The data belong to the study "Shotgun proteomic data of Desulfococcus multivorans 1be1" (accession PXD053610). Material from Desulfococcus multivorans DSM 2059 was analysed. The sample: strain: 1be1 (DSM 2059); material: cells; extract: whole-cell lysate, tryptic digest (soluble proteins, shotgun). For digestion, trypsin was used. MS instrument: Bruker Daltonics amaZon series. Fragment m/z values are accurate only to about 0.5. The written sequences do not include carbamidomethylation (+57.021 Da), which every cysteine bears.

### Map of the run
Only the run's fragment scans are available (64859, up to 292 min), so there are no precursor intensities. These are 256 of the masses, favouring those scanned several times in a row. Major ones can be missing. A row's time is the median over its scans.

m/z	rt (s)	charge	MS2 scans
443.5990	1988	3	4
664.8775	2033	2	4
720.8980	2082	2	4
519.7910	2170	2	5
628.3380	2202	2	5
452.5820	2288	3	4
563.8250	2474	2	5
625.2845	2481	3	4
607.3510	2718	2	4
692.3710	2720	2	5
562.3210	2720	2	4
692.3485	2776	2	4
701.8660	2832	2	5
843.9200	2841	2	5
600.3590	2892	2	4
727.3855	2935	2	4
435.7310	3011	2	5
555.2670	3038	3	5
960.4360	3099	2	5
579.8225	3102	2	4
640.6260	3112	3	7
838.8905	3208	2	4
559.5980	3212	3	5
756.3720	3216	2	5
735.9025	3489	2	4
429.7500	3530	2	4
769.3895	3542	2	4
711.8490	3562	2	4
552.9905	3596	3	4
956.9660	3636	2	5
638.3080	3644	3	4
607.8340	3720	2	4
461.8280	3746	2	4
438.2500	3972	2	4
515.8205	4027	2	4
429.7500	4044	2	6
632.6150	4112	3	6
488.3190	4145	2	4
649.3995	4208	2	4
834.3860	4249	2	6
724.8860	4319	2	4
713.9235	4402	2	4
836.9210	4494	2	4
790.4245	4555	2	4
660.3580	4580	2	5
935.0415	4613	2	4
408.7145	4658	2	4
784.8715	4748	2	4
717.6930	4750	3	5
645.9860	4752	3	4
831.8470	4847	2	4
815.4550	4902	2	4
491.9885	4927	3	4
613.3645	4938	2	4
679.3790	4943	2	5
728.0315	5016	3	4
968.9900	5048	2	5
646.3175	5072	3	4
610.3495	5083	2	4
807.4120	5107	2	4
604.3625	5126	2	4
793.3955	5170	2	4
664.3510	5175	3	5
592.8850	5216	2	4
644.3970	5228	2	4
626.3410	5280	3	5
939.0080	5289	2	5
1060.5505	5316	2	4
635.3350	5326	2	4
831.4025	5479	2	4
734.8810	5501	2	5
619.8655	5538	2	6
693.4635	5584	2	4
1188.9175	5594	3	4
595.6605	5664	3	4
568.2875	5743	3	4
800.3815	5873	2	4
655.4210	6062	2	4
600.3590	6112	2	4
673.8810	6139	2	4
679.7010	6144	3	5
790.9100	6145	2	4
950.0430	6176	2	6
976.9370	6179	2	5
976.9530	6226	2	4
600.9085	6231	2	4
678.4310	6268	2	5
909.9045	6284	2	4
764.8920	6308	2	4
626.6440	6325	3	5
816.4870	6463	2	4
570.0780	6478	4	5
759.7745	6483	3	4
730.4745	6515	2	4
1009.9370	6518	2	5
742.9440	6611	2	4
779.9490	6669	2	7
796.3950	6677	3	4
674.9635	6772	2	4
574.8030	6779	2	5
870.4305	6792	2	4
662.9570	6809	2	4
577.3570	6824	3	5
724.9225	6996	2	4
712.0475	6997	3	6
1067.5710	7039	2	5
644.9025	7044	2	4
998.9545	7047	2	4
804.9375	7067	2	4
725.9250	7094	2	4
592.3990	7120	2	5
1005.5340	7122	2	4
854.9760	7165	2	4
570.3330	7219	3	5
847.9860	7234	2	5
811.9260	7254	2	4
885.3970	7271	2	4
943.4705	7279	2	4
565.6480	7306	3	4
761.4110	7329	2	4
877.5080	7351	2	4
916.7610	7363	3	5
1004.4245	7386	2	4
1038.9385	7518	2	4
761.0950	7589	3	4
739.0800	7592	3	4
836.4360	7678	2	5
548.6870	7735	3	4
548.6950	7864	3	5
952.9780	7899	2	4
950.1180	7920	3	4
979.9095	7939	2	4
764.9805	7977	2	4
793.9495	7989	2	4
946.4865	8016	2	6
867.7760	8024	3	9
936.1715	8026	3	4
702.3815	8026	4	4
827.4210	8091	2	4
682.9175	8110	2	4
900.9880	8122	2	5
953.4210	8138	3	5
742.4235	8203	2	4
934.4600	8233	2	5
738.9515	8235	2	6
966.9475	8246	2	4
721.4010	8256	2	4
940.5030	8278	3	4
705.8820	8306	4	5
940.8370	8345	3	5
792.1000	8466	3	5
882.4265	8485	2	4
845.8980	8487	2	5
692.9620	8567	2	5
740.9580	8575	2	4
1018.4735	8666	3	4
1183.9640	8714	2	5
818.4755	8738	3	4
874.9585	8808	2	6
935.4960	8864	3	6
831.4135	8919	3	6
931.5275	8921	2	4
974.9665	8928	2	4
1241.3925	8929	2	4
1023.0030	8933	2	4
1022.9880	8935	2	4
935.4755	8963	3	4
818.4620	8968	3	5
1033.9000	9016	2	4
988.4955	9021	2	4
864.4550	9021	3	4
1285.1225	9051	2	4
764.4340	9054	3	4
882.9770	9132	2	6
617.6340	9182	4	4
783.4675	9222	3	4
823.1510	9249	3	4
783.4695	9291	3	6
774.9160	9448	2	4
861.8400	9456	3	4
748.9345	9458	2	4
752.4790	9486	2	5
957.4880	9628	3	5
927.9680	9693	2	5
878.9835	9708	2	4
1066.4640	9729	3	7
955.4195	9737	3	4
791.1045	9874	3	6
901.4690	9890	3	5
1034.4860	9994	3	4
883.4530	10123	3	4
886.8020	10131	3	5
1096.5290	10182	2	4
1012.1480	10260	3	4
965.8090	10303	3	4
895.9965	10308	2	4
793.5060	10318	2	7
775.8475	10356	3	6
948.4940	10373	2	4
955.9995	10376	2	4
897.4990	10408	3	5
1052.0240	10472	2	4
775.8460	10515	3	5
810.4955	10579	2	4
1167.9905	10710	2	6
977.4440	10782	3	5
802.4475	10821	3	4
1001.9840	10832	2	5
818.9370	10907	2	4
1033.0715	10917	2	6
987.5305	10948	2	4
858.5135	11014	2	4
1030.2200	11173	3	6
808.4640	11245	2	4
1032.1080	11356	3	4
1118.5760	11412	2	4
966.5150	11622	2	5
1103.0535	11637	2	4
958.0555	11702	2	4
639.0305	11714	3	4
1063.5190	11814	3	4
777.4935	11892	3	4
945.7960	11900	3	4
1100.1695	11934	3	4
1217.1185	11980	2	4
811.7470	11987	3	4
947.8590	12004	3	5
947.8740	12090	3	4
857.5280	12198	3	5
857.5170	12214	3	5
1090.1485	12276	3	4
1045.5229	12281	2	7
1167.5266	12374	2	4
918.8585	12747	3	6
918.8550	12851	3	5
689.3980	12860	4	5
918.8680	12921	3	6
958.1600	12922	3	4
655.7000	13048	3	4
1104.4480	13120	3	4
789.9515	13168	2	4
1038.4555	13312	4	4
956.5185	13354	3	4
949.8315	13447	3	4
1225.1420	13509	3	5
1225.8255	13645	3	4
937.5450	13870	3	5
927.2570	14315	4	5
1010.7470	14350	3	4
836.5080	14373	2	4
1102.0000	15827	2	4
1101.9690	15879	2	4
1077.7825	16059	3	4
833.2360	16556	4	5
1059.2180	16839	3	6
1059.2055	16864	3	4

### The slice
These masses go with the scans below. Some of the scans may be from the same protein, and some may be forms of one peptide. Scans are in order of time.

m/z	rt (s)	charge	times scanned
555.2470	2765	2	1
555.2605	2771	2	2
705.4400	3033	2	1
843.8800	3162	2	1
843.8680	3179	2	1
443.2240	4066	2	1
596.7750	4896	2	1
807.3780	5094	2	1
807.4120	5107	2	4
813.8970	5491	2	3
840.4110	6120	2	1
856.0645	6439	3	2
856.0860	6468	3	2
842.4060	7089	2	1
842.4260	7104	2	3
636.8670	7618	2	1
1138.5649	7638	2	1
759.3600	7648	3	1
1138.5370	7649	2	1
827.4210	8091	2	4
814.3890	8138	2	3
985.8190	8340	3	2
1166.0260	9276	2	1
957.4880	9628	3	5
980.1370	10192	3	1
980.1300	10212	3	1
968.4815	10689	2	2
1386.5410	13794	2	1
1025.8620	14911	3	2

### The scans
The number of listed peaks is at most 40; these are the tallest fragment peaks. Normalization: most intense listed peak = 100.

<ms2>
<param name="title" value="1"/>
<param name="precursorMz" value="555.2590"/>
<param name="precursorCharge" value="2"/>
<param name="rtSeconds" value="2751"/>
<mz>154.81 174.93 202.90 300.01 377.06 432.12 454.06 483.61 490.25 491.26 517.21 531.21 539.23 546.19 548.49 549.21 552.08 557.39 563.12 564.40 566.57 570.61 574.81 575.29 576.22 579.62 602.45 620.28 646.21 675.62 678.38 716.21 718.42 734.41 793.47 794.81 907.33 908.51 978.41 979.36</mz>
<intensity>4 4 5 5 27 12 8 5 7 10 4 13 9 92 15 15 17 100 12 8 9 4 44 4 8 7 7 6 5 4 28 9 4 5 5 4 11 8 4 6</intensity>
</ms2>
Labelled peaks: 377.06 [y3 +TEK], 490.25 [y4 +L], 678.38 [y6 +MG], 793.47 [y7 +D], 907.33 [y8 +N], 978.41 [y9 +A], 202.90 [b2 +MA], 432.12 [b4 +ND], 563.12 [b5 +M], 620.28 [b6 +G], 300.01 [b3-NH3], 716.21 [b7-NH3], 174.93 [a2], 546.19 [precursor-H2O 2+]
Likeliest peptide: MANDMGLTEK 0.99
From: Methylenetetrahydrofolate reductase (dsmv_0357, S7TNZ8)

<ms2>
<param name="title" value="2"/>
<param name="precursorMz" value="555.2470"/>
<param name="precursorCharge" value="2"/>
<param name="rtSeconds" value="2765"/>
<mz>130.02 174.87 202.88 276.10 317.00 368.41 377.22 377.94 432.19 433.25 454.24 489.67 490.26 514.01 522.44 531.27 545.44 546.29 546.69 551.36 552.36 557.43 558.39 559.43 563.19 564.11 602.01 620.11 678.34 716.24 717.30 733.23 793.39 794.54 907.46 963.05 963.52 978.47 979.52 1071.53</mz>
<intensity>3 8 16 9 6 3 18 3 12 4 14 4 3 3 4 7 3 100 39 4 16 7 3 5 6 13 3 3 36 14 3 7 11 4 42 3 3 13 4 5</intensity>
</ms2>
Same precursor as scan 1 and at about the same time. Recurring here: that scan's b5, b6, y3, y4, y6, y7, y8 and y9.
Labelled peaks: 276.10 [y2 +EK], 377.22 [y3 +T], 490.26 [y4 +L], 678.34 [y6 +MG], 793.39 [y7 +D], 907.46 [y8 +N], 454.24 [y8 2+], 978.47 [y9 +A], 489.67 [y9 2+], 317.00 [b3 +MAN], 432.19 [b4 +D], 563.19 [b5 +M], 620.11 [b6 +G], 733.23 [b7 +L], 963.52 [b9 +TE], 130.02 [y1-NH3], 716.24 [b7-NH3], 546.29 [precursor-H2O 2+], 433.25 [b4 isotope], 717.30 [b7-NH3 isotope], 794.54 [y7 isotope], 979.52 [y9 isotope]
Likeliest peptide: MANDMGLTEK 0.99
From: Methylenetetrahydrofolate reductase (dsmv_0357, S7TNZ8)

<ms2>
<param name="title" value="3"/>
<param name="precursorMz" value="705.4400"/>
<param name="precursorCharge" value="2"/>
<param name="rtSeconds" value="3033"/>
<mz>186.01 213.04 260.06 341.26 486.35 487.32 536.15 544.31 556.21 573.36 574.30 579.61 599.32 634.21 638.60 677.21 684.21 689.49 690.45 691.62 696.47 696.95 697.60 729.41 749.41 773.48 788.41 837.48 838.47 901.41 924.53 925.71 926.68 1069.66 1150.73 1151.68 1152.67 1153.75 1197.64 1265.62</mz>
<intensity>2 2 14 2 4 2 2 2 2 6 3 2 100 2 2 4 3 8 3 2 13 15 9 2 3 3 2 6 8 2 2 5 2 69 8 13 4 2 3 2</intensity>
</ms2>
Labelled peaks: 260.06 [y2 +LK], 486.35 [y4 +PE], 573.36 [y5 +S], 773.48 [y7 +TV], 1069.66 [y10 +PAQ], 1197.64 [y11 +K], 599.32 [y11 2+], 213.04 [b2 +IV], 341.26 [b3 +K], 837.48 [b8], 924.53 [b9 +S], 1150.73 [b11 +PE], 696.47 [precursor-H2O 2+]
Likeliest peptide: IVKPAQTVSPELK 0.99
From: Uncharacterized protein (dsmv_3008, S7UUI7)

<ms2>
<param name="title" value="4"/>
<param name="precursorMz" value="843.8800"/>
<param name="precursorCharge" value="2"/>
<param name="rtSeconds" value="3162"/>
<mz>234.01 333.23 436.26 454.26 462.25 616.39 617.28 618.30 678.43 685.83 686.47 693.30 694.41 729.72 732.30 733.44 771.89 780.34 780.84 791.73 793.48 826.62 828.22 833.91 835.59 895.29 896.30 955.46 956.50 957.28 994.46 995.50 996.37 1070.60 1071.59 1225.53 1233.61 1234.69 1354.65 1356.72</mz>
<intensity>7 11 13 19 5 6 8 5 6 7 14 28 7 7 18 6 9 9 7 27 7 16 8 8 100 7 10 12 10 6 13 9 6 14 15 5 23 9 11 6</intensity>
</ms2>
Labelled peaks: 333.23 [y3 +VSK], 462.25 [y4 +E], 693.30 [y6 +CA], 955.46 [y8 +YV], 1070.60 [y9 +D], 1233.61 [y10 +Y], 685.83 [y11 2+ +H], 780.34 [y13 2+ +TS], 454.26 [b5], 617.28 [b6 +Y], 732.30 [b7 +D], 895.29 [b8 +Y], 994.46 [b9 +V], 1225.53 [b11 +CA], 1354.65 [b12 +E], 436.26 [b5-H2O], 694.41 [y6 isotope], 733.44 [b7 isotope], 956.50 [y8 isotope], 995.50 [b9 isotope], 1234.69 [y10 isotope]
Likeliest peptide: GATSHYDYVCAEVSK 0.99
From: 6,7-dimethyl-8-ribityllumazine synthase (ribH, S7V7H6)

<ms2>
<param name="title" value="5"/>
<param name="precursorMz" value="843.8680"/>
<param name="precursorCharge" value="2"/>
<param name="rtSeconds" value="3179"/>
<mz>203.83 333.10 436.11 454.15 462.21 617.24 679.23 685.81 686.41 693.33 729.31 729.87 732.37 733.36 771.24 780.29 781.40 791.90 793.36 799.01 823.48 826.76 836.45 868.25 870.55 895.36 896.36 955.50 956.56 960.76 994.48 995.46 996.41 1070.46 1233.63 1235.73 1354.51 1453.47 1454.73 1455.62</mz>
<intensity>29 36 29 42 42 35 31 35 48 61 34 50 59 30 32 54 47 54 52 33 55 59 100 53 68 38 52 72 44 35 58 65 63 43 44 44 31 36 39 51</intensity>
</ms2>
The same precursor as scan 4 and at about the same time. Shared peaks include that scan's b12, y3, y4, y6, y8, y9, y10 and y11 2+.
Labelled peaks: 333.10 [y3 +VSK], 462.21 [y4 +E], 693.33 [y6 +CA], 955.50 [y8 +YV], 1070.46 [y9 +D], 1233.63 [y10 +Y], 685.81 [y11 2+ +H], 729.31 [y12 2+ +S], 454.15 [b5], 617.24 [b6 +Y], 732.37 [b7 +D], 895.36 [b8 +Y], 994.48 [b9 +V], 1354.51 [b12 +CAE], 1453.47 [b13 +V], 436.11 [b5-H2O], 733.36 [b7 isotope], 956.56 [y8 isotope]
Likeliest peptide: GATSHYDYVCAEVSK 0.99
From: 6,7-dimethyl-8-ribityllumazine synthase (ribH, S7V7H6)

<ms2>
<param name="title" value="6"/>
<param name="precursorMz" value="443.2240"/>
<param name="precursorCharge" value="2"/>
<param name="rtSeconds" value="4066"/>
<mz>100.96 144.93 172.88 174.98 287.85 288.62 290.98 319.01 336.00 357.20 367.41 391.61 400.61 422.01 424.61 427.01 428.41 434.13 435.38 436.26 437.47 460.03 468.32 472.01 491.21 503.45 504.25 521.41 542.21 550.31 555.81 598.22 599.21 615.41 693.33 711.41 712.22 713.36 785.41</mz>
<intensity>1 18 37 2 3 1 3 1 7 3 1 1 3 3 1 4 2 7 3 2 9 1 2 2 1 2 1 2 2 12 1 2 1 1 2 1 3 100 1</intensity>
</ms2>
Labelled peaks: 174.98 [y1 +R], 435.38 [y3 +FI], 550.31 [y4 +D], 713.36 [y5 +Y], 357.20 [y5 2+], 172.88 [b2 +TA], 336.00 [b3 +Y], 598.22 [b5 +DF], 144.93 [a2]
Likeliest peptide: TAYDFIR 0.85; other 0.15
From: Small ribosomal subunit protein uS2 (rpsB, S7TWG9)

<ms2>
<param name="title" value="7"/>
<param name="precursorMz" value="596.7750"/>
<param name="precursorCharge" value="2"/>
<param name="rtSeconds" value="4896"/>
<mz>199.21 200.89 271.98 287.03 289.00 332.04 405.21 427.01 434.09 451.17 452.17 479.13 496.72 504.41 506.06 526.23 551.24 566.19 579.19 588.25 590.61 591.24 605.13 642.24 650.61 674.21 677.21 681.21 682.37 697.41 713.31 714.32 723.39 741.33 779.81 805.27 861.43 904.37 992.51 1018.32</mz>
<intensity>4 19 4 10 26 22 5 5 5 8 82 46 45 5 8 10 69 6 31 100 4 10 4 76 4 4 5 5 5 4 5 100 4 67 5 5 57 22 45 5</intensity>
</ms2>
Labelled peaks: 289.00 [y2 +NR], 452.17 [y3 +Y], 551.24 [y4 +V], 714.32 [y5 +Y], 861.43 [y6 +F], 992.51 [y7 +M], 496.72 [y7 2+], 200.89 [b2 +AE], 332.04 [b3 +M], 479.13 [b4 +F], 642.24 [b5 +Y], 741.33 [b6 +V], 904.37 [b7 +Y], 1018.32 [b8 +N], 434.09 [y3-H2O], 697.41 [y5-NH3], 723.39 [b6-H2O], 451.17 [a4], 713.31 [a6]
Likeliest peptide: AEMFYVYNR 0.98
From: Small ribosomal subunit protein uS2 (rpsB, S7TWG9)

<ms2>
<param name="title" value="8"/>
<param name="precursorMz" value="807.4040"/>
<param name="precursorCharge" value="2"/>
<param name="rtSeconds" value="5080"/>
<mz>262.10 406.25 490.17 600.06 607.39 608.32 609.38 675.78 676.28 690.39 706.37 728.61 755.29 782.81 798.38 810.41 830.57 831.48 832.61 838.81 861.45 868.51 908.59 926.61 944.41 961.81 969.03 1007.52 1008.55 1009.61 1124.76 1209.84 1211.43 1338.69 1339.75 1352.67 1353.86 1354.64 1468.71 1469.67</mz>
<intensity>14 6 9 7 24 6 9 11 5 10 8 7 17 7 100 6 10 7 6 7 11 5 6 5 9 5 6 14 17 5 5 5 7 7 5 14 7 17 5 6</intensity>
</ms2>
Labelled peaks: 262.10 [y2 +DK], 490.17 [y4 +LD], 690.39 [y6 +TV], 908.59 [y8 +SM], 1007.52 [y9 +V], 1338.69 [y12 +ESD], 607.39 [b5], 706.37 [b6 +V], 1352.67 [b12], 1008.55 [b9-NH3], 798.38 [precursor-H2O 2+], 608.32 [b5 isotope], 1009.61 [b9-NH3 isotope], 1339.75 [y12 isotope], 1353.86 [b12 isotope]
Likeliest peptide: FKESDVSMTVLDDK 0.99
From: Uncharacterized protein (dsmv_1302, S7U1I8)

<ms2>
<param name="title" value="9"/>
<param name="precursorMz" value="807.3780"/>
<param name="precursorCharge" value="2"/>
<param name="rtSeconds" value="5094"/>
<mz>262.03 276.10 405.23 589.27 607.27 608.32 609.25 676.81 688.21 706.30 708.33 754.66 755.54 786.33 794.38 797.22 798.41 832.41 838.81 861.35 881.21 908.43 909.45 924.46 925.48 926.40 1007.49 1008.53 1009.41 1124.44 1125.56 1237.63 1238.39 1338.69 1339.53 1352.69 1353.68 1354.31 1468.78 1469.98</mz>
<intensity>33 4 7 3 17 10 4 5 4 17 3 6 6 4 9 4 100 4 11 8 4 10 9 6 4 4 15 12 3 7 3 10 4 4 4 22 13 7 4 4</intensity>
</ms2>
The same precursor as scan 8 and at about the same time. The peaks in common include scan 8's b5, b6, b12, y2, y8, y9 and y12.
Labelled peaks: 262.03 [y2 +DK], 908.43 [y8], 1007.49 [y9 +V], 1338.69 [y12 +ESD], 276.10 [b2 +FK], 405.23 [b3 +E], 607.27 [b5 +SD], 706.30 [b6 +V], 924.46 [b8 +SM], 1124.44 [b10 +TV], 1237.63 [b11 +L], 1352.69 [b12 +D], 676.81 [b12 2+], 688.21 [b6-H2O], 798.41 [precursor-H2O 2+], 925.48 [b8 isotope], 1125.56 [b10 isotope], 1339.53 [y12 isotope], 1353.68 [b12 isotope]
Likeliest peptide: FKESDVSMTVLDDK 0.99
From: Uncharacterized protein (dsmv_1302, S7U1I8)

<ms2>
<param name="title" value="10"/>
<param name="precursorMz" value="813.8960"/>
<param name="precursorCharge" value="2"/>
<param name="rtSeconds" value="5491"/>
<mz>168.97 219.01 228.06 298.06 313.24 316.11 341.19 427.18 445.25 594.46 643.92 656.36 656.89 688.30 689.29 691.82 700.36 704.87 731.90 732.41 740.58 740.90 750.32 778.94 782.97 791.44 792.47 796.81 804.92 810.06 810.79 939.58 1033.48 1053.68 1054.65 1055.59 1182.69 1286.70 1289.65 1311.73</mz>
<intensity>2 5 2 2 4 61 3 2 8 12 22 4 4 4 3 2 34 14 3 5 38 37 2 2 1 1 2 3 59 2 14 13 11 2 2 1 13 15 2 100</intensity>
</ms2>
Labelled peaks: 219.01 [y2 +AE], 316.11 [y3 +P], 445.25 [y4 +E], 688.30 [y6 +NE], 1033.48 [y9 +PTF], 1286.70 [y11 +PR], 643.92 [y11 2+], 700.36 [y12 2+ +L], 341.19 [b4], 594.46 [b6 +PR], 792.47 [b8 +PT], 939.58 [b9 +F], 1053.68 [b10 +N], 1182.69 [b11 +E], 1311.73 [b12 +E], 656.36 [b12 2+], 704.87 [b13 2+ +P], 740.58 [b14 2+ +A], 427.18 [y4-H2O], 313.24 [a4], 804.92 [precursor-H2O 2+]
Likeliest peptide: AGVLPRPTFNEEPAE 0.99
From: Methylenetetrahydrofolate reductase (dsmv_0357, S7TNZ8)

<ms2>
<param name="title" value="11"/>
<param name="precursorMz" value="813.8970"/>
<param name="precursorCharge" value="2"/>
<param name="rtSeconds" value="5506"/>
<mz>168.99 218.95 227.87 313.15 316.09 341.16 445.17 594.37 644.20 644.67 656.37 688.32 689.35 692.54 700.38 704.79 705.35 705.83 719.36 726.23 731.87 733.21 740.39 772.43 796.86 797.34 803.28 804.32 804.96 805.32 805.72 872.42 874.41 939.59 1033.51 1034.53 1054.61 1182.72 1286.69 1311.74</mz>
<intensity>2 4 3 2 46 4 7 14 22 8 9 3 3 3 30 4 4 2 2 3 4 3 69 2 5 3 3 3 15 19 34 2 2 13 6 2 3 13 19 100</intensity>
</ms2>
Same precursor as scan 10 and at about the same time. Recurring here: scan 10's b14 2+, y3, y4, y6, y9, y11, y11 2+ and y12 2+.
Labelled peaks: 316.09 [y3 +PAE], 445.17 [y4 +E], 688.32 [y6 +NE], 1033.51 [y9 +PTF], 1286.69 [y11 +PR], 644.20 [y11 2+], 700.38 [y12 2+ +L], 341.16 [b4], 594.37 [b6 +PR], 939.59 [b9 +PTF], 1182.72 [b11 +NE], 1311.74 [b12 +E], 656.37 [b12 2+], 740.39 [b14 2+ +PA], 804.96 [precursor-H2O 2+], 1034.53 [y9 isotope]
Likeliest peptide: AGVLPRPTFNEEPAE 0.99
From: Methylenetetrahydrofolate reductase (dsmv_0357, S7TNZ8)

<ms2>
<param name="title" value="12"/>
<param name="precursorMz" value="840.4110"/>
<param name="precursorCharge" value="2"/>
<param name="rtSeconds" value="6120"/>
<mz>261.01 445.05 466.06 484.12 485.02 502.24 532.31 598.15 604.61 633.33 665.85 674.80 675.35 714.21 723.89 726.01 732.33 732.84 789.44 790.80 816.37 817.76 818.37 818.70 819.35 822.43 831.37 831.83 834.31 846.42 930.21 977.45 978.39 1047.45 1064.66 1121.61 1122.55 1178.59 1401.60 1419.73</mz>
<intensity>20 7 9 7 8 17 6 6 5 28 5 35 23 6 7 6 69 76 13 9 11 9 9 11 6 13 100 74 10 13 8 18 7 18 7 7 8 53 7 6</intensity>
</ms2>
Labelled peaks: 261.01 [y3 +GGK], 532.31 [y6 +SAL], 633.33 [y7 +T], 732.33 [y8 +V], 789.44 [y9 +G], 846.42 [y10 +G], 977.45 [y11 +M], 1064.66 [y12 +S], 1121.61 [y13 +G], 1178.59 [y14 +G], 674.80 [y16 2+ +GI], 732.84 [y17 2+ +N(deam)], 502.24 [b5], 834.31 [b9], 1047.45 [b12 +GGV], 1419.73 [b16], 665.85 [y16-H2O 2+], 484.12 [b5-H2O], 598.15 [b7-H2O], 816.37 [b9-H2O], 930.21 [b11-H2O], 1401.60 [b16-H2O], 831.37 [precursor-H2O 2+], 978.39 [y11 isotope]
Likeliest peptide: TDN(deam)GIGGSMGGVTSALGGK 0.90
From: DUF2780 domain-containing protein (dsmv_0220, S7TQ93)

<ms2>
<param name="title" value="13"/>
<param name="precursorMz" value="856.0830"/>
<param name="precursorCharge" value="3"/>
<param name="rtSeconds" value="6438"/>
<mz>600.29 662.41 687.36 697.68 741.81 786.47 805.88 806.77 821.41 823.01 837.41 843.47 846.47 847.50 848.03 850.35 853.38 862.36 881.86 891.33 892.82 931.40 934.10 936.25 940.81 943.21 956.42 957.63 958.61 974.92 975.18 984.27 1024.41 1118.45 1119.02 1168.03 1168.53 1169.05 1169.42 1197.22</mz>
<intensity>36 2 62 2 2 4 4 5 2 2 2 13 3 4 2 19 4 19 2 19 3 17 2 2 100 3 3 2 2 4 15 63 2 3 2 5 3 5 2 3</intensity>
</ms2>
Labelled peaks: 600.29 [y6], 687.36 [y7 +S], 786.47 [y8 +V], 843.47 [y9 +G], 805.88 [b17 2+], 862.36 [b18 2+ +L], 891.33 [b19 2+ +G], 940.81 [b20 2+ +V], 984.27 [b21 2+ +S], 1118.45 [b24 2+ +PGD], 1168.03 [b25 2+ +V], 853.38 [b18-H2O 2+], 931.40 [b20-H2O 2+], 975.18 [b21-H2O 2+], 850.35 [precursor-H2O 3+]
Likeliest peptide: IQEGGVSCAAAHAAASELGVSPGDVGR 0.90
From: Uncharacterized protein (dsmv_3008, S7UUI7)

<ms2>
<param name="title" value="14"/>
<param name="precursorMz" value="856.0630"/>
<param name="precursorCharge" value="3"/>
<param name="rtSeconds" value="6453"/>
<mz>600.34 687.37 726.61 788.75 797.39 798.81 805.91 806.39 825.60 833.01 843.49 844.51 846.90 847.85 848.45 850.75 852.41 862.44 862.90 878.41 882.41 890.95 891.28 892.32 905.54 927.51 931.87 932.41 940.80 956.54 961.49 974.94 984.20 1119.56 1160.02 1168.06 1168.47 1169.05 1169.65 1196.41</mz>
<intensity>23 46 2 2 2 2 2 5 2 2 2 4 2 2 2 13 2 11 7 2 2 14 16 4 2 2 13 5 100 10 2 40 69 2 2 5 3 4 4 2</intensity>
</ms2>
Same precursor as scan 13 and at about the same time. The peaks in common include that scan's b18 2+, b19 2+, b20 2+, b21 2+, b25 2+, y6, y7 and y9.
Labelled peaks: 600.34 [y6], 687.37 [y7 +S], 843.49 [y9 +GV], 956.54 [y10 +L], 862.44 [b18 2+], 891.28 [b19 2+ +G], 940.80 [b20 2+ +V], 984.20 [b21 2+ +S], 1168.06 [b25 2+], 974.94 [b21-H2O 2+], 931.87 [b20-H2O 2+ or b20-NH3 2+]
Likeliest peptide: IQEGGVSCAAAHAAASELGVSPGDVGR 0.90
From: Uncharacterized protein (dsmv_3008, S7UUI7)

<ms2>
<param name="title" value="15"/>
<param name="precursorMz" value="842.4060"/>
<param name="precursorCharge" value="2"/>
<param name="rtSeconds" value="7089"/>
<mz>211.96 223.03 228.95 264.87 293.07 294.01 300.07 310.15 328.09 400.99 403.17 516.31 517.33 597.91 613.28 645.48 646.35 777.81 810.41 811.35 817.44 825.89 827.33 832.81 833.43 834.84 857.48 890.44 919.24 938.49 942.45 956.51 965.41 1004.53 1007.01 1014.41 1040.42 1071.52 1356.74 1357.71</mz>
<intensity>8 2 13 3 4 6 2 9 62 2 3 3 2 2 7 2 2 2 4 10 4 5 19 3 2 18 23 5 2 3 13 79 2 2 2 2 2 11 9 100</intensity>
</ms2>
Labelled peaks: 403.17 [y3 +IDR], 516.31 [y4 +I], 645.48 [y5 +E], 857.48 [y7 +PD], 956.51 [y8 +V], 1071.52 [y9 +D], 1356.74 [y12 +PGM], 228.95 [b2 +NN], 328.09 [b3 +V], 613.28 [b6 +PGM], 827.33 [b8 +DV], 938.49 [y8-H2O], 211.96 [b2-NH3], 310.15 [b3-H2O], 810.41 [b8-NH3], 300.07 [a3], 833.43 [precursor-H2O 2+]
Likeliest peptide: NNVPGMDVPDEIIDR 0.99
From: Methylenetetrahydrofolate reductase (dsmv_0357, S7TNZ8)

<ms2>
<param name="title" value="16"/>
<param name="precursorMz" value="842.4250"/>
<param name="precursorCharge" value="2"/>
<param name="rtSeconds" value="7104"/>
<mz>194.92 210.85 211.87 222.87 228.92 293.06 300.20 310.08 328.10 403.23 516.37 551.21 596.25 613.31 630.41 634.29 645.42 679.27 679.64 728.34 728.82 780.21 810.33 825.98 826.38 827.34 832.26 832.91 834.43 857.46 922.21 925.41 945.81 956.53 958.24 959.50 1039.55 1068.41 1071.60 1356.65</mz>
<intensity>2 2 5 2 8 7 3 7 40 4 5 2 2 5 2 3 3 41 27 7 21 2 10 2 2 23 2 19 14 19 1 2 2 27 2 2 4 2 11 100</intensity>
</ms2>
The same precursor as scan 15 and at about the same time. Recurring here: scan 15's b8, y3, y4, y5, y7, y8, y9 and y12.
Labelled peaks: 403.23 [y3 +IDR], 516.37 [y4 +I], 645.42 [y5 +E], 857.46 [y7 +PD], 956.53 [y8 +V], 1071.60 [y9 +D], 1356.65 [y12 +PGM], 679.27 [y12 2+], 728.82 [y13 2+ +V], 328.10 [b3 +NNV], 613.31 [b6 +PGM], 728.34 [b7 +D], 827.34 [b8 +V], 1039.55 [b10 +PD], 310.08 [b3-H2O], 596.25 [b6-NH3], 810.33 [b8-NH3], 300.20 [a3], 832.91 [precursor-H2O 2+]
Likeliest peptide: NNVPGMDVPDEIIDR 0.99
From: Methylenetetrahydrofolate reductase (dsmv_0357, S7TNZ8)

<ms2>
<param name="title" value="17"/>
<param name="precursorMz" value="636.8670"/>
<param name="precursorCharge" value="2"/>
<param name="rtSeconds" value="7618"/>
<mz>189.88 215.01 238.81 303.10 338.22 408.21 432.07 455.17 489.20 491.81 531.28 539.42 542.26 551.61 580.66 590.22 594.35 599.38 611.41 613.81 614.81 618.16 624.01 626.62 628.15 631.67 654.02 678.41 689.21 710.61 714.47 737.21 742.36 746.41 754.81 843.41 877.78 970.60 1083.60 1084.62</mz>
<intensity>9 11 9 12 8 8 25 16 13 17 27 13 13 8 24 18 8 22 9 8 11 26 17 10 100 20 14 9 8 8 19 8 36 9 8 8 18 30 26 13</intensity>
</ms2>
Labelled peaks: 303.10 [y3 +ING], 531.28 [y5 +DI], 611.41 [b5], 742.36 [b6 +M], 970.60 [b8 +DI], 1083.60 [b9 +I], 542.26 [b9 2+], 599.38 [b10 2+ +N], 594.35 [b5-NH3], 628.15 [precursor-H2O 2+], 1084.62 [b9 isotope]
Likeliest peptide: KLQQLMDIING 0.85; other 0.15
From: Uncharacterized protein (dsmv_1302, S7U1I8)

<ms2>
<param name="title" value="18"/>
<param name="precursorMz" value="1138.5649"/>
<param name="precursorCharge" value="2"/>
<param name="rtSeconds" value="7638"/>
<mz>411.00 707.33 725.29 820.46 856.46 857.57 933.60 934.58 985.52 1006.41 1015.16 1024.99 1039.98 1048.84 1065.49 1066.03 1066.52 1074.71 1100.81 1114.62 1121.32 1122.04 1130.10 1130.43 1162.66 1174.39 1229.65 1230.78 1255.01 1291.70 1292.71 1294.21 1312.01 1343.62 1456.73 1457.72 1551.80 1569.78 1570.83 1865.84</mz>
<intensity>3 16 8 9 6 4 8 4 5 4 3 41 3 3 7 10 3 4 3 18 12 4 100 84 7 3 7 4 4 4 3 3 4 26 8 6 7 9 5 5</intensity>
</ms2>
Labelled peaks: 725.29 [y6], 856.46 [y7 +M], 985.52 [y8 +E], 1114.62 [y9 +E], 1229.65 [y10 +D], 1343.62 [y11 +N], 1456.73 [y12 +L], 1569.78 [y13 +I], 1024.99 [y17 2+], 707.33 [b6], 820.46 [b7 +I], 933.60 [b8 +L], 1162.66 [b10 +ND], 1291.70 [b11 +E], 1865.84 [b16], 1015.16 [b17 2+ +Y], 1130.43 [precursor-NH3 2+], 857.57 [y7 isotope], 934.58 [b8 isotope], 1230.78 [y10 isotope], 1292.71 [b11 isotope], 1457.72 [y12 isotope], 1570.83 [y13 isotope]
Likeliest peptide: LNHLNDILNDEEMSNLYTK 0.99
From: Small ribosomal subunit protein uS2 (rpsB, S7TWG9)

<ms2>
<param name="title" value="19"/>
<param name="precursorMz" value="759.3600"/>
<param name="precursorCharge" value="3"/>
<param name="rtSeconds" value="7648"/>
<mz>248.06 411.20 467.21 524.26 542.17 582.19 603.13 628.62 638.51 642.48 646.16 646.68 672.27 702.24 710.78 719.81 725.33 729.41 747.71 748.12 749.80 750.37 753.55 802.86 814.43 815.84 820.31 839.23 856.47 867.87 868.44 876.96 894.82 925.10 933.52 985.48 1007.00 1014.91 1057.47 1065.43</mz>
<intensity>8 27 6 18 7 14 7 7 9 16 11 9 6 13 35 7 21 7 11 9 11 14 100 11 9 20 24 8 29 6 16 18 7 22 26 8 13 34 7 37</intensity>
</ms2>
Same neutral mass as scan 18, at another charge and at about the same time. Recurring here: that scan's b17 2+, y6, y7 and y8.
Labelled peaks: 248.06 [y2 +TK], 411.20 [y3 +Y], 524.26 [y4 +L], 725.33 [y6 +SN], 856.47 [y7 +M], 985.48 [y8 +E], 672.27 [y11 2+ +NDE], 467.21 [b8 2+], 582.19 [b10 2+ +ND], 646.16 [b11 2+ +E], 710.78 [b12 2+ +E], 876.96 [b15 2+ +MSN], 1014.91 [b17 2+ +LY], 1065.43 [b18 2+ +T], 719.81 [y12-H2O 2+], 867.87 [b15-H2O 2+], 820.31 [b7 or b14 2+], 933.52 [b8 or b16 2+], 753.55 [precursor-H2O 3+]
Likeliest peptide: LNHLNDILNDEEMSNLYTK 0.99
From: Small ribosomal subunit protein uS2 (rpsB, S7TWG9)

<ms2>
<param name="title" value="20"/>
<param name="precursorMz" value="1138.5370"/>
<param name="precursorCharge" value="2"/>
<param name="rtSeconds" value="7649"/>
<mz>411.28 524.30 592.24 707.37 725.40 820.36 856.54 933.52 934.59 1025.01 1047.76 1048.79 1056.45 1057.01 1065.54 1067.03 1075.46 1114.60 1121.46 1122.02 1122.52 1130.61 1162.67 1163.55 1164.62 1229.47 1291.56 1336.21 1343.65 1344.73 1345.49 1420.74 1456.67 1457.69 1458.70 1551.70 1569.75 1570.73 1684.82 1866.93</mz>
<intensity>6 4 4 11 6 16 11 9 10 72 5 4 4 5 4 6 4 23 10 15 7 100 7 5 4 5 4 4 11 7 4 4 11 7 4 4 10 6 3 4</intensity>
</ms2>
The same neutral mass as scan 19, in a different charge state and at about the same time. Shared peaks include scan 19's b18 2+, y3, y4, y6 and y7.
Labelled peaks: 411.28 [y3 +YTK], 524.30 [y4 +L], 725.40 [y6 +SN], 856.54 [y7 +M], 1114.60 [y9 +EE], 1229.47 [y10 +D], 1343.65 [y11 +N], 1456.67 [y12 +L], 1569.75 [y13 +I], 1684.82 [y14 +D], 1025.01 [y17 2+ +HLN], 592.24 [b5], 707.37 [b6 +D], 820.36 [b7 +I], 933.52 [b8 +L], 1047.76 [b9 +N], 1162.67 [b10 +D], 1291.56 [b11 +E], 1420.74 [b12 +E], 1551.70 [b13 +M], 1065.54 [b18 2+], 1163.55 [b10 isotope], 1344.73 [y11 isotope], 1457.69 [y12 isotope], 1570.73 [y13 isotope]
Likeliest peptide: LNHLNDILNDEEMSNLYTK 0.99
From: Small ribosomal subunit protein uS2 (rpsB, S7TWG9)

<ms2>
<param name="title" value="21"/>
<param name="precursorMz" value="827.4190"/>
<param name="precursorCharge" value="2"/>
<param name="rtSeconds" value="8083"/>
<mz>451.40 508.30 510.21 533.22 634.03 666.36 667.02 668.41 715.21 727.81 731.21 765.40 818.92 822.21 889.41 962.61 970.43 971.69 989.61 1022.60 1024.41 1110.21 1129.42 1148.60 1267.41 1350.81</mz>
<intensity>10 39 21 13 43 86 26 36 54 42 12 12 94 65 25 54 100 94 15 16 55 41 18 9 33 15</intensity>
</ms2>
Labelled peaks: 451.40 [y3 +FER], 508.30 [y4 +G], 666.36 [y6 +SA], 765.40 [y7 +V], 822.21 [y8 +G], 1022.60 [y10 +VT], 1267.41 [y12 +NM], 727.81 [y14 2+ +VS], 731.21 [b7], 889.41 [b9 +TG], 1350.81 [b14], 970.43 [b10-H2O], 1129.42 [b12-NH3]
Likeliest peptide: SLVSNMVTGVSAGFER 0.99
From: Large ribosomal subunit protein uL6 (rplF, S7T9E0)

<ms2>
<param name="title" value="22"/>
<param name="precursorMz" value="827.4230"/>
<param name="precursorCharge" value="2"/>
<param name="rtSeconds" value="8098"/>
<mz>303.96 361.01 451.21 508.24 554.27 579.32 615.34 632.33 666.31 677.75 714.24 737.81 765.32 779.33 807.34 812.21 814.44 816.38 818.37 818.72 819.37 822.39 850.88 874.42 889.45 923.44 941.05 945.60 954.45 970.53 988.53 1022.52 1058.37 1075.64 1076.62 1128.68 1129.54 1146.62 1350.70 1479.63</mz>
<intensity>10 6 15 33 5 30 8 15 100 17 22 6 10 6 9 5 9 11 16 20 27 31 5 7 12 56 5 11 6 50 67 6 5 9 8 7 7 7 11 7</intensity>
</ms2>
Same precursor as scan 21 and at about the same time. Recurring here: scan 21's b9, b14, y3, y4, y6, y7, y8 and y10.
Labelled peaks: 303.96 [y2 +ER], 451.21 [y3 +F], 508.24 [y4 +G], 579.32 [y5 +A], 666.31 [y6 +S], 765.32 [y7 +V], 822.39 [y8 +G], 923.44 [y9 +T], 1022.52 [y10 +V], 677.75 [y13 2+ +SNM], 632.33 [b6], 889.45 [b9 +VTG], 988.53 [b10 +V], 1075.64 [b11 +S], 1146.62 [b12 +A], 1350.70 [b14 +GF], 1479.63 [b15 +E], 615.34 [b6-NH3], 714.24 [b7-NH3], 814.44 [b8-H2O], 970.53 [b10-H2O], 1058.37 [b11-NH3], 1128.68 [b12-H2O], 1129.54 [b12-NH3], 818.72 [precursor-H2O 2+], 819.37 [precursor-NH3 2+]
Likeliest peptide: SLVSNMVTGVSAGFER 0.99
From: Large ribosomal subunit protein uL6 (rplF, S7T9E0)

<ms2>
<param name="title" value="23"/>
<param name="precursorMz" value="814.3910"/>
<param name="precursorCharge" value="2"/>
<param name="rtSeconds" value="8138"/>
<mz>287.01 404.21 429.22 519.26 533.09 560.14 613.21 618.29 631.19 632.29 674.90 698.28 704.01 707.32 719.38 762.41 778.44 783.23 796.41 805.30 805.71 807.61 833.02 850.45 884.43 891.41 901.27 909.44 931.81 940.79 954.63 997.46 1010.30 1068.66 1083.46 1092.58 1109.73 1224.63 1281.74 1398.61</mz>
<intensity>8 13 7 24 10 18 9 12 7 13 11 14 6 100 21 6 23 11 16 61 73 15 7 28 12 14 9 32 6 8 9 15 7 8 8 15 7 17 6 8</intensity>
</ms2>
Labelled peaks: 404.21 [y4], 519.26 [y5 +D], 618.29 [y6 +V], 719.38 [y7 +T], 850.45 [y8 +M], 997.46 [y9 +F], 1068.66 [y10 +A], 707.32 [y13 2+ +PTF], 560.14 [b5], 631.19 [b6 +A], 778.44 [b7 +F], 909.44 [b8 +M], 1109.73 [b10 +TV], 1224.63 [b11 +D], 1281.74 [b12 +G], 613.21 [b6-H2O], 891.41 [b8-H2O], 1092.58 [b10-NH3], 805.71 [precursor-H2O 2+]
Likeliest peptide: VDPTFAFMTVDGDGR 0.99
From: Phosphoglucomutase, alpha-D-glucose phosphate-specific (dsmv_3155, S7TF52)

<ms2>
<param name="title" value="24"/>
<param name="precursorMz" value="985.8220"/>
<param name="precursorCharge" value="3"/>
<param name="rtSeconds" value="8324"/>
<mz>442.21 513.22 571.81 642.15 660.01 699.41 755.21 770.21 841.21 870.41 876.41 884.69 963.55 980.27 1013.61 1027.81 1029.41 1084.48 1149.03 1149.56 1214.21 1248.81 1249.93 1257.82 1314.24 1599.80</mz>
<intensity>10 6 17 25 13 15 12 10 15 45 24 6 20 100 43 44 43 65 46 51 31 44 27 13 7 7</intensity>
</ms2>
Labelled peaks: 699.41 [y6], 571.81 [y11 2+], 841.21 [y16 2+], 963.55 [y18 2+ +ED], 1027.81 [y19 2+ +E], 1084.48 [y20 2+ +I], 1149.56 [y21 2+ +E], 442.21 [b4-NH3], 513.22 [b5-NH3], 642.15 [b6-NH3], 770.21 [b7-H2O]
Likeliest peptide: QMAQAEEIEEDLPEVTVASADLKPGER 0.90
From: Small ribosomal subunit protein uS2 (rpsB, S7TWG9)

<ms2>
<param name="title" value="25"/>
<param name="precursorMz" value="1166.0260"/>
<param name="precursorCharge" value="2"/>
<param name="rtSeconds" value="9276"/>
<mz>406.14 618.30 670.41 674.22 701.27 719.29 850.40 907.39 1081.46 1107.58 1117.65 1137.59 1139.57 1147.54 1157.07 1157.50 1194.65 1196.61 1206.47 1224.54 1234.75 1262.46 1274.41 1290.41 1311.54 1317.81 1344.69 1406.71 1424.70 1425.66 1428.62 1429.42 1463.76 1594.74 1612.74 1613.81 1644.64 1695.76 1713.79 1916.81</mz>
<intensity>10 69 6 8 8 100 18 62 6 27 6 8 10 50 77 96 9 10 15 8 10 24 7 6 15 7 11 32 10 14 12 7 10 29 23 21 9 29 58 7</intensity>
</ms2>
Labelled peaks: 406.14 [y4], 618.30 [y6 +PD], 719.29 [y7 +T], 850.40 [y8 +M], 907.39 [y9 +G], 1107.58 [y11 +SL], 1194.65 [y12 +S], 1428.62 [y14 +SF], 1644.64 [y16 +SE], 1081.46 [y22 2+], 1137.59 [b12], 1224.54 [b13 +S], 1311.54 [b14 +S], 1424.70 [b15 +L], 1612.74 [b17 +GM], 1713.79 [b18 +T], 701.27 [y7-H2O], 670.41 [b8-NH3], 1206.47 [b13-H2O], 1406.71 [b15-H2O], 1463.76 [b16-H2O], 1594.74 [b17-H2O], 1695.76 [b18-H2O], 1196.61 [a13], 1157.50 [precursor-H2O 2+], 1613.81 [b17 isotope]
Likeliest peptide: AVGSMGALSESFSSLGMTPDMAGK 0.90
From: DUF2780 domain-containing protein (dsmv_0220, S7TQ93)

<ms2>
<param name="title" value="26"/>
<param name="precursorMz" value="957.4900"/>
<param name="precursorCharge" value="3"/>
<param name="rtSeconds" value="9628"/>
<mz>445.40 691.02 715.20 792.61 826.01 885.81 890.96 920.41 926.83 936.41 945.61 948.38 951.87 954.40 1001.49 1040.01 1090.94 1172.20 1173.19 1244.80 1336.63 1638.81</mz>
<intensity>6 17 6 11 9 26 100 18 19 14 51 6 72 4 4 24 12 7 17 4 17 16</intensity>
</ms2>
Labelled peaks: 926.83 [y18 2+], 1040.01 [y20 2+ +QV], 1090.94 [y21 2+ +T], 1172.20 [y22 2+ +Y], 890.96 [y25 3+ +PTE], 691.02 [b6], 792.61 [b7 +T], 920.41 [b8 +Q], 945.61 [b18 2+], 1001.49 [b9-H2O], 951.87 [precursor-H2O 3+]
Likeliest peptide: LSPTEYTQVSDAIPEATSLLDAAPKPR 0.60; other 0.40
From: DUF2780 domain-containing protein (dsmv_0220, S7TQ93), if the peptide is right

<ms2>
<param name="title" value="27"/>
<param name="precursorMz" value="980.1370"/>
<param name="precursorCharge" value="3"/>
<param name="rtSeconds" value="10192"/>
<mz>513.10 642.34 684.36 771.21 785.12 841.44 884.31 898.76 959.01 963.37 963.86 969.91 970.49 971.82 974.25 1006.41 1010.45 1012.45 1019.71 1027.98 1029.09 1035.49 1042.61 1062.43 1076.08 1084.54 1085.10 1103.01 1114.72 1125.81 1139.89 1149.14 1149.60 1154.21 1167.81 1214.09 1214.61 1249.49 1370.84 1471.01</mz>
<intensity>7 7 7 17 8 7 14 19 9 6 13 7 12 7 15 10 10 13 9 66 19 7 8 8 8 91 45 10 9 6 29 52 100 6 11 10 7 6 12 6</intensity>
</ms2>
Compared with scan 24, the neutral mass is about 17.06 Da lighter. Shared peaks include scan 24's y16 2+, y18 2+, y19 2+, y20 2+ and y21 2+.
Labelled peaks: 785.12 [y15 2+], 841.44 [y16 2+ +L], 963.86 [y18 2+ +ED], 1027.98 [y19 2+ +E], 1084.54 [y20 2+ +I], 1149.14 [y21 2+ +E], 1214.09 [y22 2+ +E], 1249.49 [y23 2+ +A], 513.10 [b5], 642.34 [b6 +E], 771.21 [b7 +E], 884.31 [b8 +I], 898.76 [b16 2+ or y17 2+], 974.25 [precursor-H2O 3+]
Likeliest peptide: (pyro)-QMAQAEEIEEDLPEVTVASADLKPGER 0.90
From: Small ribosomal subunit protein uS2 (rpsB, S7TWG9)

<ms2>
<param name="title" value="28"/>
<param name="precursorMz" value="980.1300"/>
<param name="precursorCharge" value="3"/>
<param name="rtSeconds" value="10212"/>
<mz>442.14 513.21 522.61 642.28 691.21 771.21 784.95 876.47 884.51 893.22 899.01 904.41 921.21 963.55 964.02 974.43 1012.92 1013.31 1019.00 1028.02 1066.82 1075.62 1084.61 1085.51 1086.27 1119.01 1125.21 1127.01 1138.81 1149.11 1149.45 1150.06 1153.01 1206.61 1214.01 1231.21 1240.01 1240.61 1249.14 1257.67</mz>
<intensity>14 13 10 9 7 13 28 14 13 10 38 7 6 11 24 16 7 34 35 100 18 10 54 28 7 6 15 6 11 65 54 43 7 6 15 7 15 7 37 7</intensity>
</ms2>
Same precursor as scan 27 and at about the same time. Recurring here: that scan's b7, b8, y15 2+, y18 2+, y20 2+, y21 2+, y22 2+ and y23 2+.
Labelled peaks: 522.61 [y10 2+], 784.95 [y15 2+], 963.55 [y18 2+ +EDL], 1084.61 [y20 2+ +IE], 1149.11 [y21 2+ +E], 1214.01 [y22 2+ +E], 1249.14 [y23 2+ +A], 442.14 [b4], 513.21 [b5 +A], 642.28 [b6 +E], 771.21 [b7 +E], 884.51 [b8 +I], 1013.31 [b9 +E], 1257.67 [b11 +ED], 1075.62 [y20-H2O 2+], 899.01 [y17 2+ or b16 2+], 974.43 [precursor-H2O 3+]
Likeliest peptide: (pyro)-QMAQAEEIEEDLPEVTVASADLKPGER 0.90
From: Small ribosomal subunit protein uS2 (rpsB, S7TWG9)

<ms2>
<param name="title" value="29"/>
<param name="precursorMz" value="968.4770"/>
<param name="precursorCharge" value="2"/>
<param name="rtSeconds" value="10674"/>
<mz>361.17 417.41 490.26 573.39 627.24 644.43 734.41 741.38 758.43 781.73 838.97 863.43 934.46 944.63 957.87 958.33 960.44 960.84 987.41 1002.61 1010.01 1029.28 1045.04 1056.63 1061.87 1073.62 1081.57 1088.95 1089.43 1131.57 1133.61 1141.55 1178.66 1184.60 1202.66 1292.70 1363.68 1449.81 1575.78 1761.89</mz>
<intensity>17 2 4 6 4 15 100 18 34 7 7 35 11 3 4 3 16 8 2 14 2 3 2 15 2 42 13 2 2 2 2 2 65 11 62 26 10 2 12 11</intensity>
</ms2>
Labelled peaks: 361.17 [y2 +WR], 490.26 [y3 +E], 734.41 [y5 +PF], 863.43 [y6 +E], 934.46 [y7 +A], 1081.57 [y8 +F], 1178.66 [y9 +P], 1292.70 [y10 +N], 1363.68 [y11 +A], 573.39 [b6], 644.43 [b7 +A], 758.43 [b8 +N], 1002.61 [b10 +PF], 1073.62 [b11 +A], 1202.66 [b12 +E], 1575.78 [b15 +PFE], 1761.89 [b16 +W], 741.38 [b8-NH3], 1056.63 [b11-NH3], 1184.60 [b12-H2O], 960.44 [precursor-NH3 2+]
Likeliest peptide: IFIGAAANPFAEPFEWR 0.99
From: Methylenetetrahydrofolate reductase (dsmv_0357, S7TNZ8)

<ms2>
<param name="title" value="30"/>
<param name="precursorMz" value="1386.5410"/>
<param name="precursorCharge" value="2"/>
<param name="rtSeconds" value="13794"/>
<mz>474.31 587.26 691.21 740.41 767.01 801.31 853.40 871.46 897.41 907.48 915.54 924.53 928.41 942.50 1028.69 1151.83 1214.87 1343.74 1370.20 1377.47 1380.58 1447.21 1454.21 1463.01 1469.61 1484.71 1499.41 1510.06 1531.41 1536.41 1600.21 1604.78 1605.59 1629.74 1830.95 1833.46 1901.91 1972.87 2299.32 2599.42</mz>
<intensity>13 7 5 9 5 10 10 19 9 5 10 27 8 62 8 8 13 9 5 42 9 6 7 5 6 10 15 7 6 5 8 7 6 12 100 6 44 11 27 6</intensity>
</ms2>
Labelled peaks: nothing assigned
Likeliest peptide: unassigned

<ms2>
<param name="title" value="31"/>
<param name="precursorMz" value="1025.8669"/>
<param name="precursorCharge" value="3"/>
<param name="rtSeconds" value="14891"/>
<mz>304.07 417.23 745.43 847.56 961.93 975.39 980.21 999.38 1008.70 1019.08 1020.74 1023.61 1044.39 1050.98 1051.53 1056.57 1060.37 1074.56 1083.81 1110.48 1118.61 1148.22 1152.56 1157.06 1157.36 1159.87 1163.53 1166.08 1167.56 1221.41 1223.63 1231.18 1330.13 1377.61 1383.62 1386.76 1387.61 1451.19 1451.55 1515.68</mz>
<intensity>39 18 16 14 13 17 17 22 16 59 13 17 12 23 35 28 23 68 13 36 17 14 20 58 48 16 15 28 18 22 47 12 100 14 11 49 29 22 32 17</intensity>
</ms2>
Labelled peaks: 304.07 [y2 +ER], 417.23 [y3 +I], 745.43 [y6 +EQA], 1060.37 [y9 +DSI], 1051.53 [y19 2+], 1223.63 [y22 2+ +ESE], 975.39 [b10], 1074.56 [b11 +V], 1383.62 [b14 +PVI], 1008.70 [b20 2+], 1166.08 [b23 2+ +DSI], 1330.13 [b26 2+ +EQA], 1386.76 [b27 2+ +I], 1451.55 [b28 2+ +E], 1157.06 [b23-H2O 2+], 1377.61 [b27-H2O 2+]
Likeliest peptide: GIAAVSMESEVPVIFGILTTDSIEQAIER 0.90
From: 6,7-dimethyl-8-ribityllumazine synthase (ribH, S7V7H6)

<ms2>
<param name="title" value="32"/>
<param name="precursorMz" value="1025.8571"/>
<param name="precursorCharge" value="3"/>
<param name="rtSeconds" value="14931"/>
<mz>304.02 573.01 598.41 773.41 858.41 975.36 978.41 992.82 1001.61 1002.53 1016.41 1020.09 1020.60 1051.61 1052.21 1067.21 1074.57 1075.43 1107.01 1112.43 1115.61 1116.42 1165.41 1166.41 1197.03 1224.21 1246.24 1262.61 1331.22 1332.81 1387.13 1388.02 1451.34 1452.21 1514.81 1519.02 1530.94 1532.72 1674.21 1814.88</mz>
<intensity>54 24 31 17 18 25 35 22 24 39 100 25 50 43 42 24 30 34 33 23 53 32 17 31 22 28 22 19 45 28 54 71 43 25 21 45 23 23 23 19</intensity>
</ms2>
Same precursor as scan 31. Shared peaks include that scan's b10, b11, b23 2+, b27 2+, b28 2+ and y2.
Labelled peaks: 304.02 [y2 +ER], 858.41 [y7], 1262.61 [y11], 773.41 [y14 2+ +GIL], 1001.61 [y18 2+], 1115.61 [y20 2+ +EV], 1332.81 [y24 2+], 975.36 [b10], 1074.57 [b11 +V], 1530.94 [b15], 1166.41 [b23 2+], 1387.13 [b27 2+], 1451.34 [b28 2+ +E], 992.82 [y18-H2O 2+ or y18-NH3 2+], 1020.09 [precursor-H2O 3+]
Likeliest peptide: GIAAVSMESEVPVIFGILTTDSIEQAIER 0.90
From: 6,7-dimethyl-8-ribityllumazine synthase (ribH, S7V7H6)

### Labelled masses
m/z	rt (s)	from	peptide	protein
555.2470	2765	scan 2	MANDMGLTEK	Methylenetetrahydrofolate reductase (S7TNZ8)
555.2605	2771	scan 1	MANDMGLTEK	Methylenetetrahydrofolate reductase (S7TNZ8)
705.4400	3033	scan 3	IVKPAQTVSPELK	Uncharacterized protein (S7UUI7)
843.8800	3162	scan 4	GATSHYDYVCAEVSK	ribH
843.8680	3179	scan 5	GATSHYDYVCAEVSK	ribH
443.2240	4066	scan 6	TAYDFIR	rpsB
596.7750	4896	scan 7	AEMFYVYNR	rpsB
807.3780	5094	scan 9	FKESDVSMTVLDDK	Uncharacterized protein (S7U1I8)
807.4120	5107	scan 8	FKESDVSMTVLDDK	Uncharacterized protein (S7U1I8)
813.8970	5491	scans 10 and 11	AGVLPRPTFNEEPAE	Methylenetetrahydrofolate reductase (S7TNZ8)
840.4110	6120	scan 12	TDN(deam)GIGGSMGGVTSALGGK	DUF2780 domain-containing protein (S7TQ93)
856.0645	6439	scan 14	IQEGGVSCAAAHAAASELGVSPGDVGR	Uncharacterized protein (S7UUI7)
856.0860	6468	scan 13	IQEGGVSCAAAHAAASELGVSPGDVGR	Uncharacterized protein (S7UUI7)
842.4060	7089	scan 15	NNVPGMDVPDEIIDR	Methylenetetrahydrofolate reductase (S7TNZ8)
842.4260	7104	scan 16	NNVPGMDVPDEIIDR	Methylenetetrahydrofolate reductase (S7TNZ8)
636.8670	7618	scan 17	KLQQLMDIING	Uncharacterized protein (S7U1I8)
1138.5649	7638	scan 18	LNHLNDILNDEEMSNLYTK	rpsB
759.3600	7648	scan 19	LNHLNDILNDEEMSNLYTK	rpsB
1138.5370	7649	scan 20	LNHLNDILNDEEMSNLYTK	rpsB
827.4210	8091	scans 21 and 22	SLVSNMVTGVSAGFER	rplF
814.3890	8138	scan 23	VDPTFAFMTVDGDGR	Phosphoglucomutase, alpha-D-glucose phosphate-specific (S7TF52)
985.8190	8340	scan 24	QMAQAEEIEEDLPEVTVASADLKPGER	rpsB
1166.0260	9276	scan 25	AVGSMGALSESFSSLGMTPDMAGK	DUF2780 domain-containing protein (S7TQ93)
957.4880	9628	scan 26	LSPTEYTQVSDAIPEATSLLDAAPKPR (uncertain)	DUF2780 domain-containing protein (S7TQ93), if the peptide is right
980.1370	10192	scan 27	(pyro)-QMAQAEEIEEDLPEVTVASADLKPGER	rpsB
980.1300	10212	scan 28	(pyro)-QMAQAEEIEEDLPEVTVASADLKPGER	rpsB
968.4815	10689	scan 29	IFIGAAANPFAEPFEWR	Methylenetetrahydrofolate reductase (S7TNZ8)
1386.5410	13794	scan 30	unlabelled	-
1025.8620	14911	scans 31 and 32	GIAAVSMESEVPVIFGILTTDSIEQAIER	ribH

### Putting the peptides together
- Scans 1, 2, 10, 11, 15, 16 and 29: 4 peptides of Methylenetetrahydrofolate reductase (dsmv_0357, S7TNZ8). These scans cover residues 156-172, 204-213, 234-248 and 299-313 of its 313 residues.
- Scans 3, 13 and 14: 2 peptides of Uncharacterized protein (dsmv_3008, S7UUI7). These scans cover residues 31-57 and 82-94 of its 144 residues.
- Scans 4, 5, 31 and 32: 2 peptides of 6,7-dimethyl-8-ribityllumazine synthase (ribH, S7V7H6). These scans cover residues 85-128 of its 157 residues.
- Scans 6, 7, 18, 19, 20, 24, 27 and 28: 4 peptides of Small ribosomal subunit protein uS2 (rpsB, S7TWG9). These scans cover residues 52-58, 87-95, 114-132 and 233-259 of its 298 residues.
- Scans 8, 9 and 17: 2 peptides of Uncharacterized protein (dsmv_1302, S7U1I8). These scans cover residues 108-121 and 167-177 of its 177 residues.
- Scans 12 and 25: 2 peptides of DUF2780 domain-containing protein (dsmv_0220, S7TQ93). These scans cover residues 85-103 and 113-136 of its 162 residues. Scan 26 may belong here too.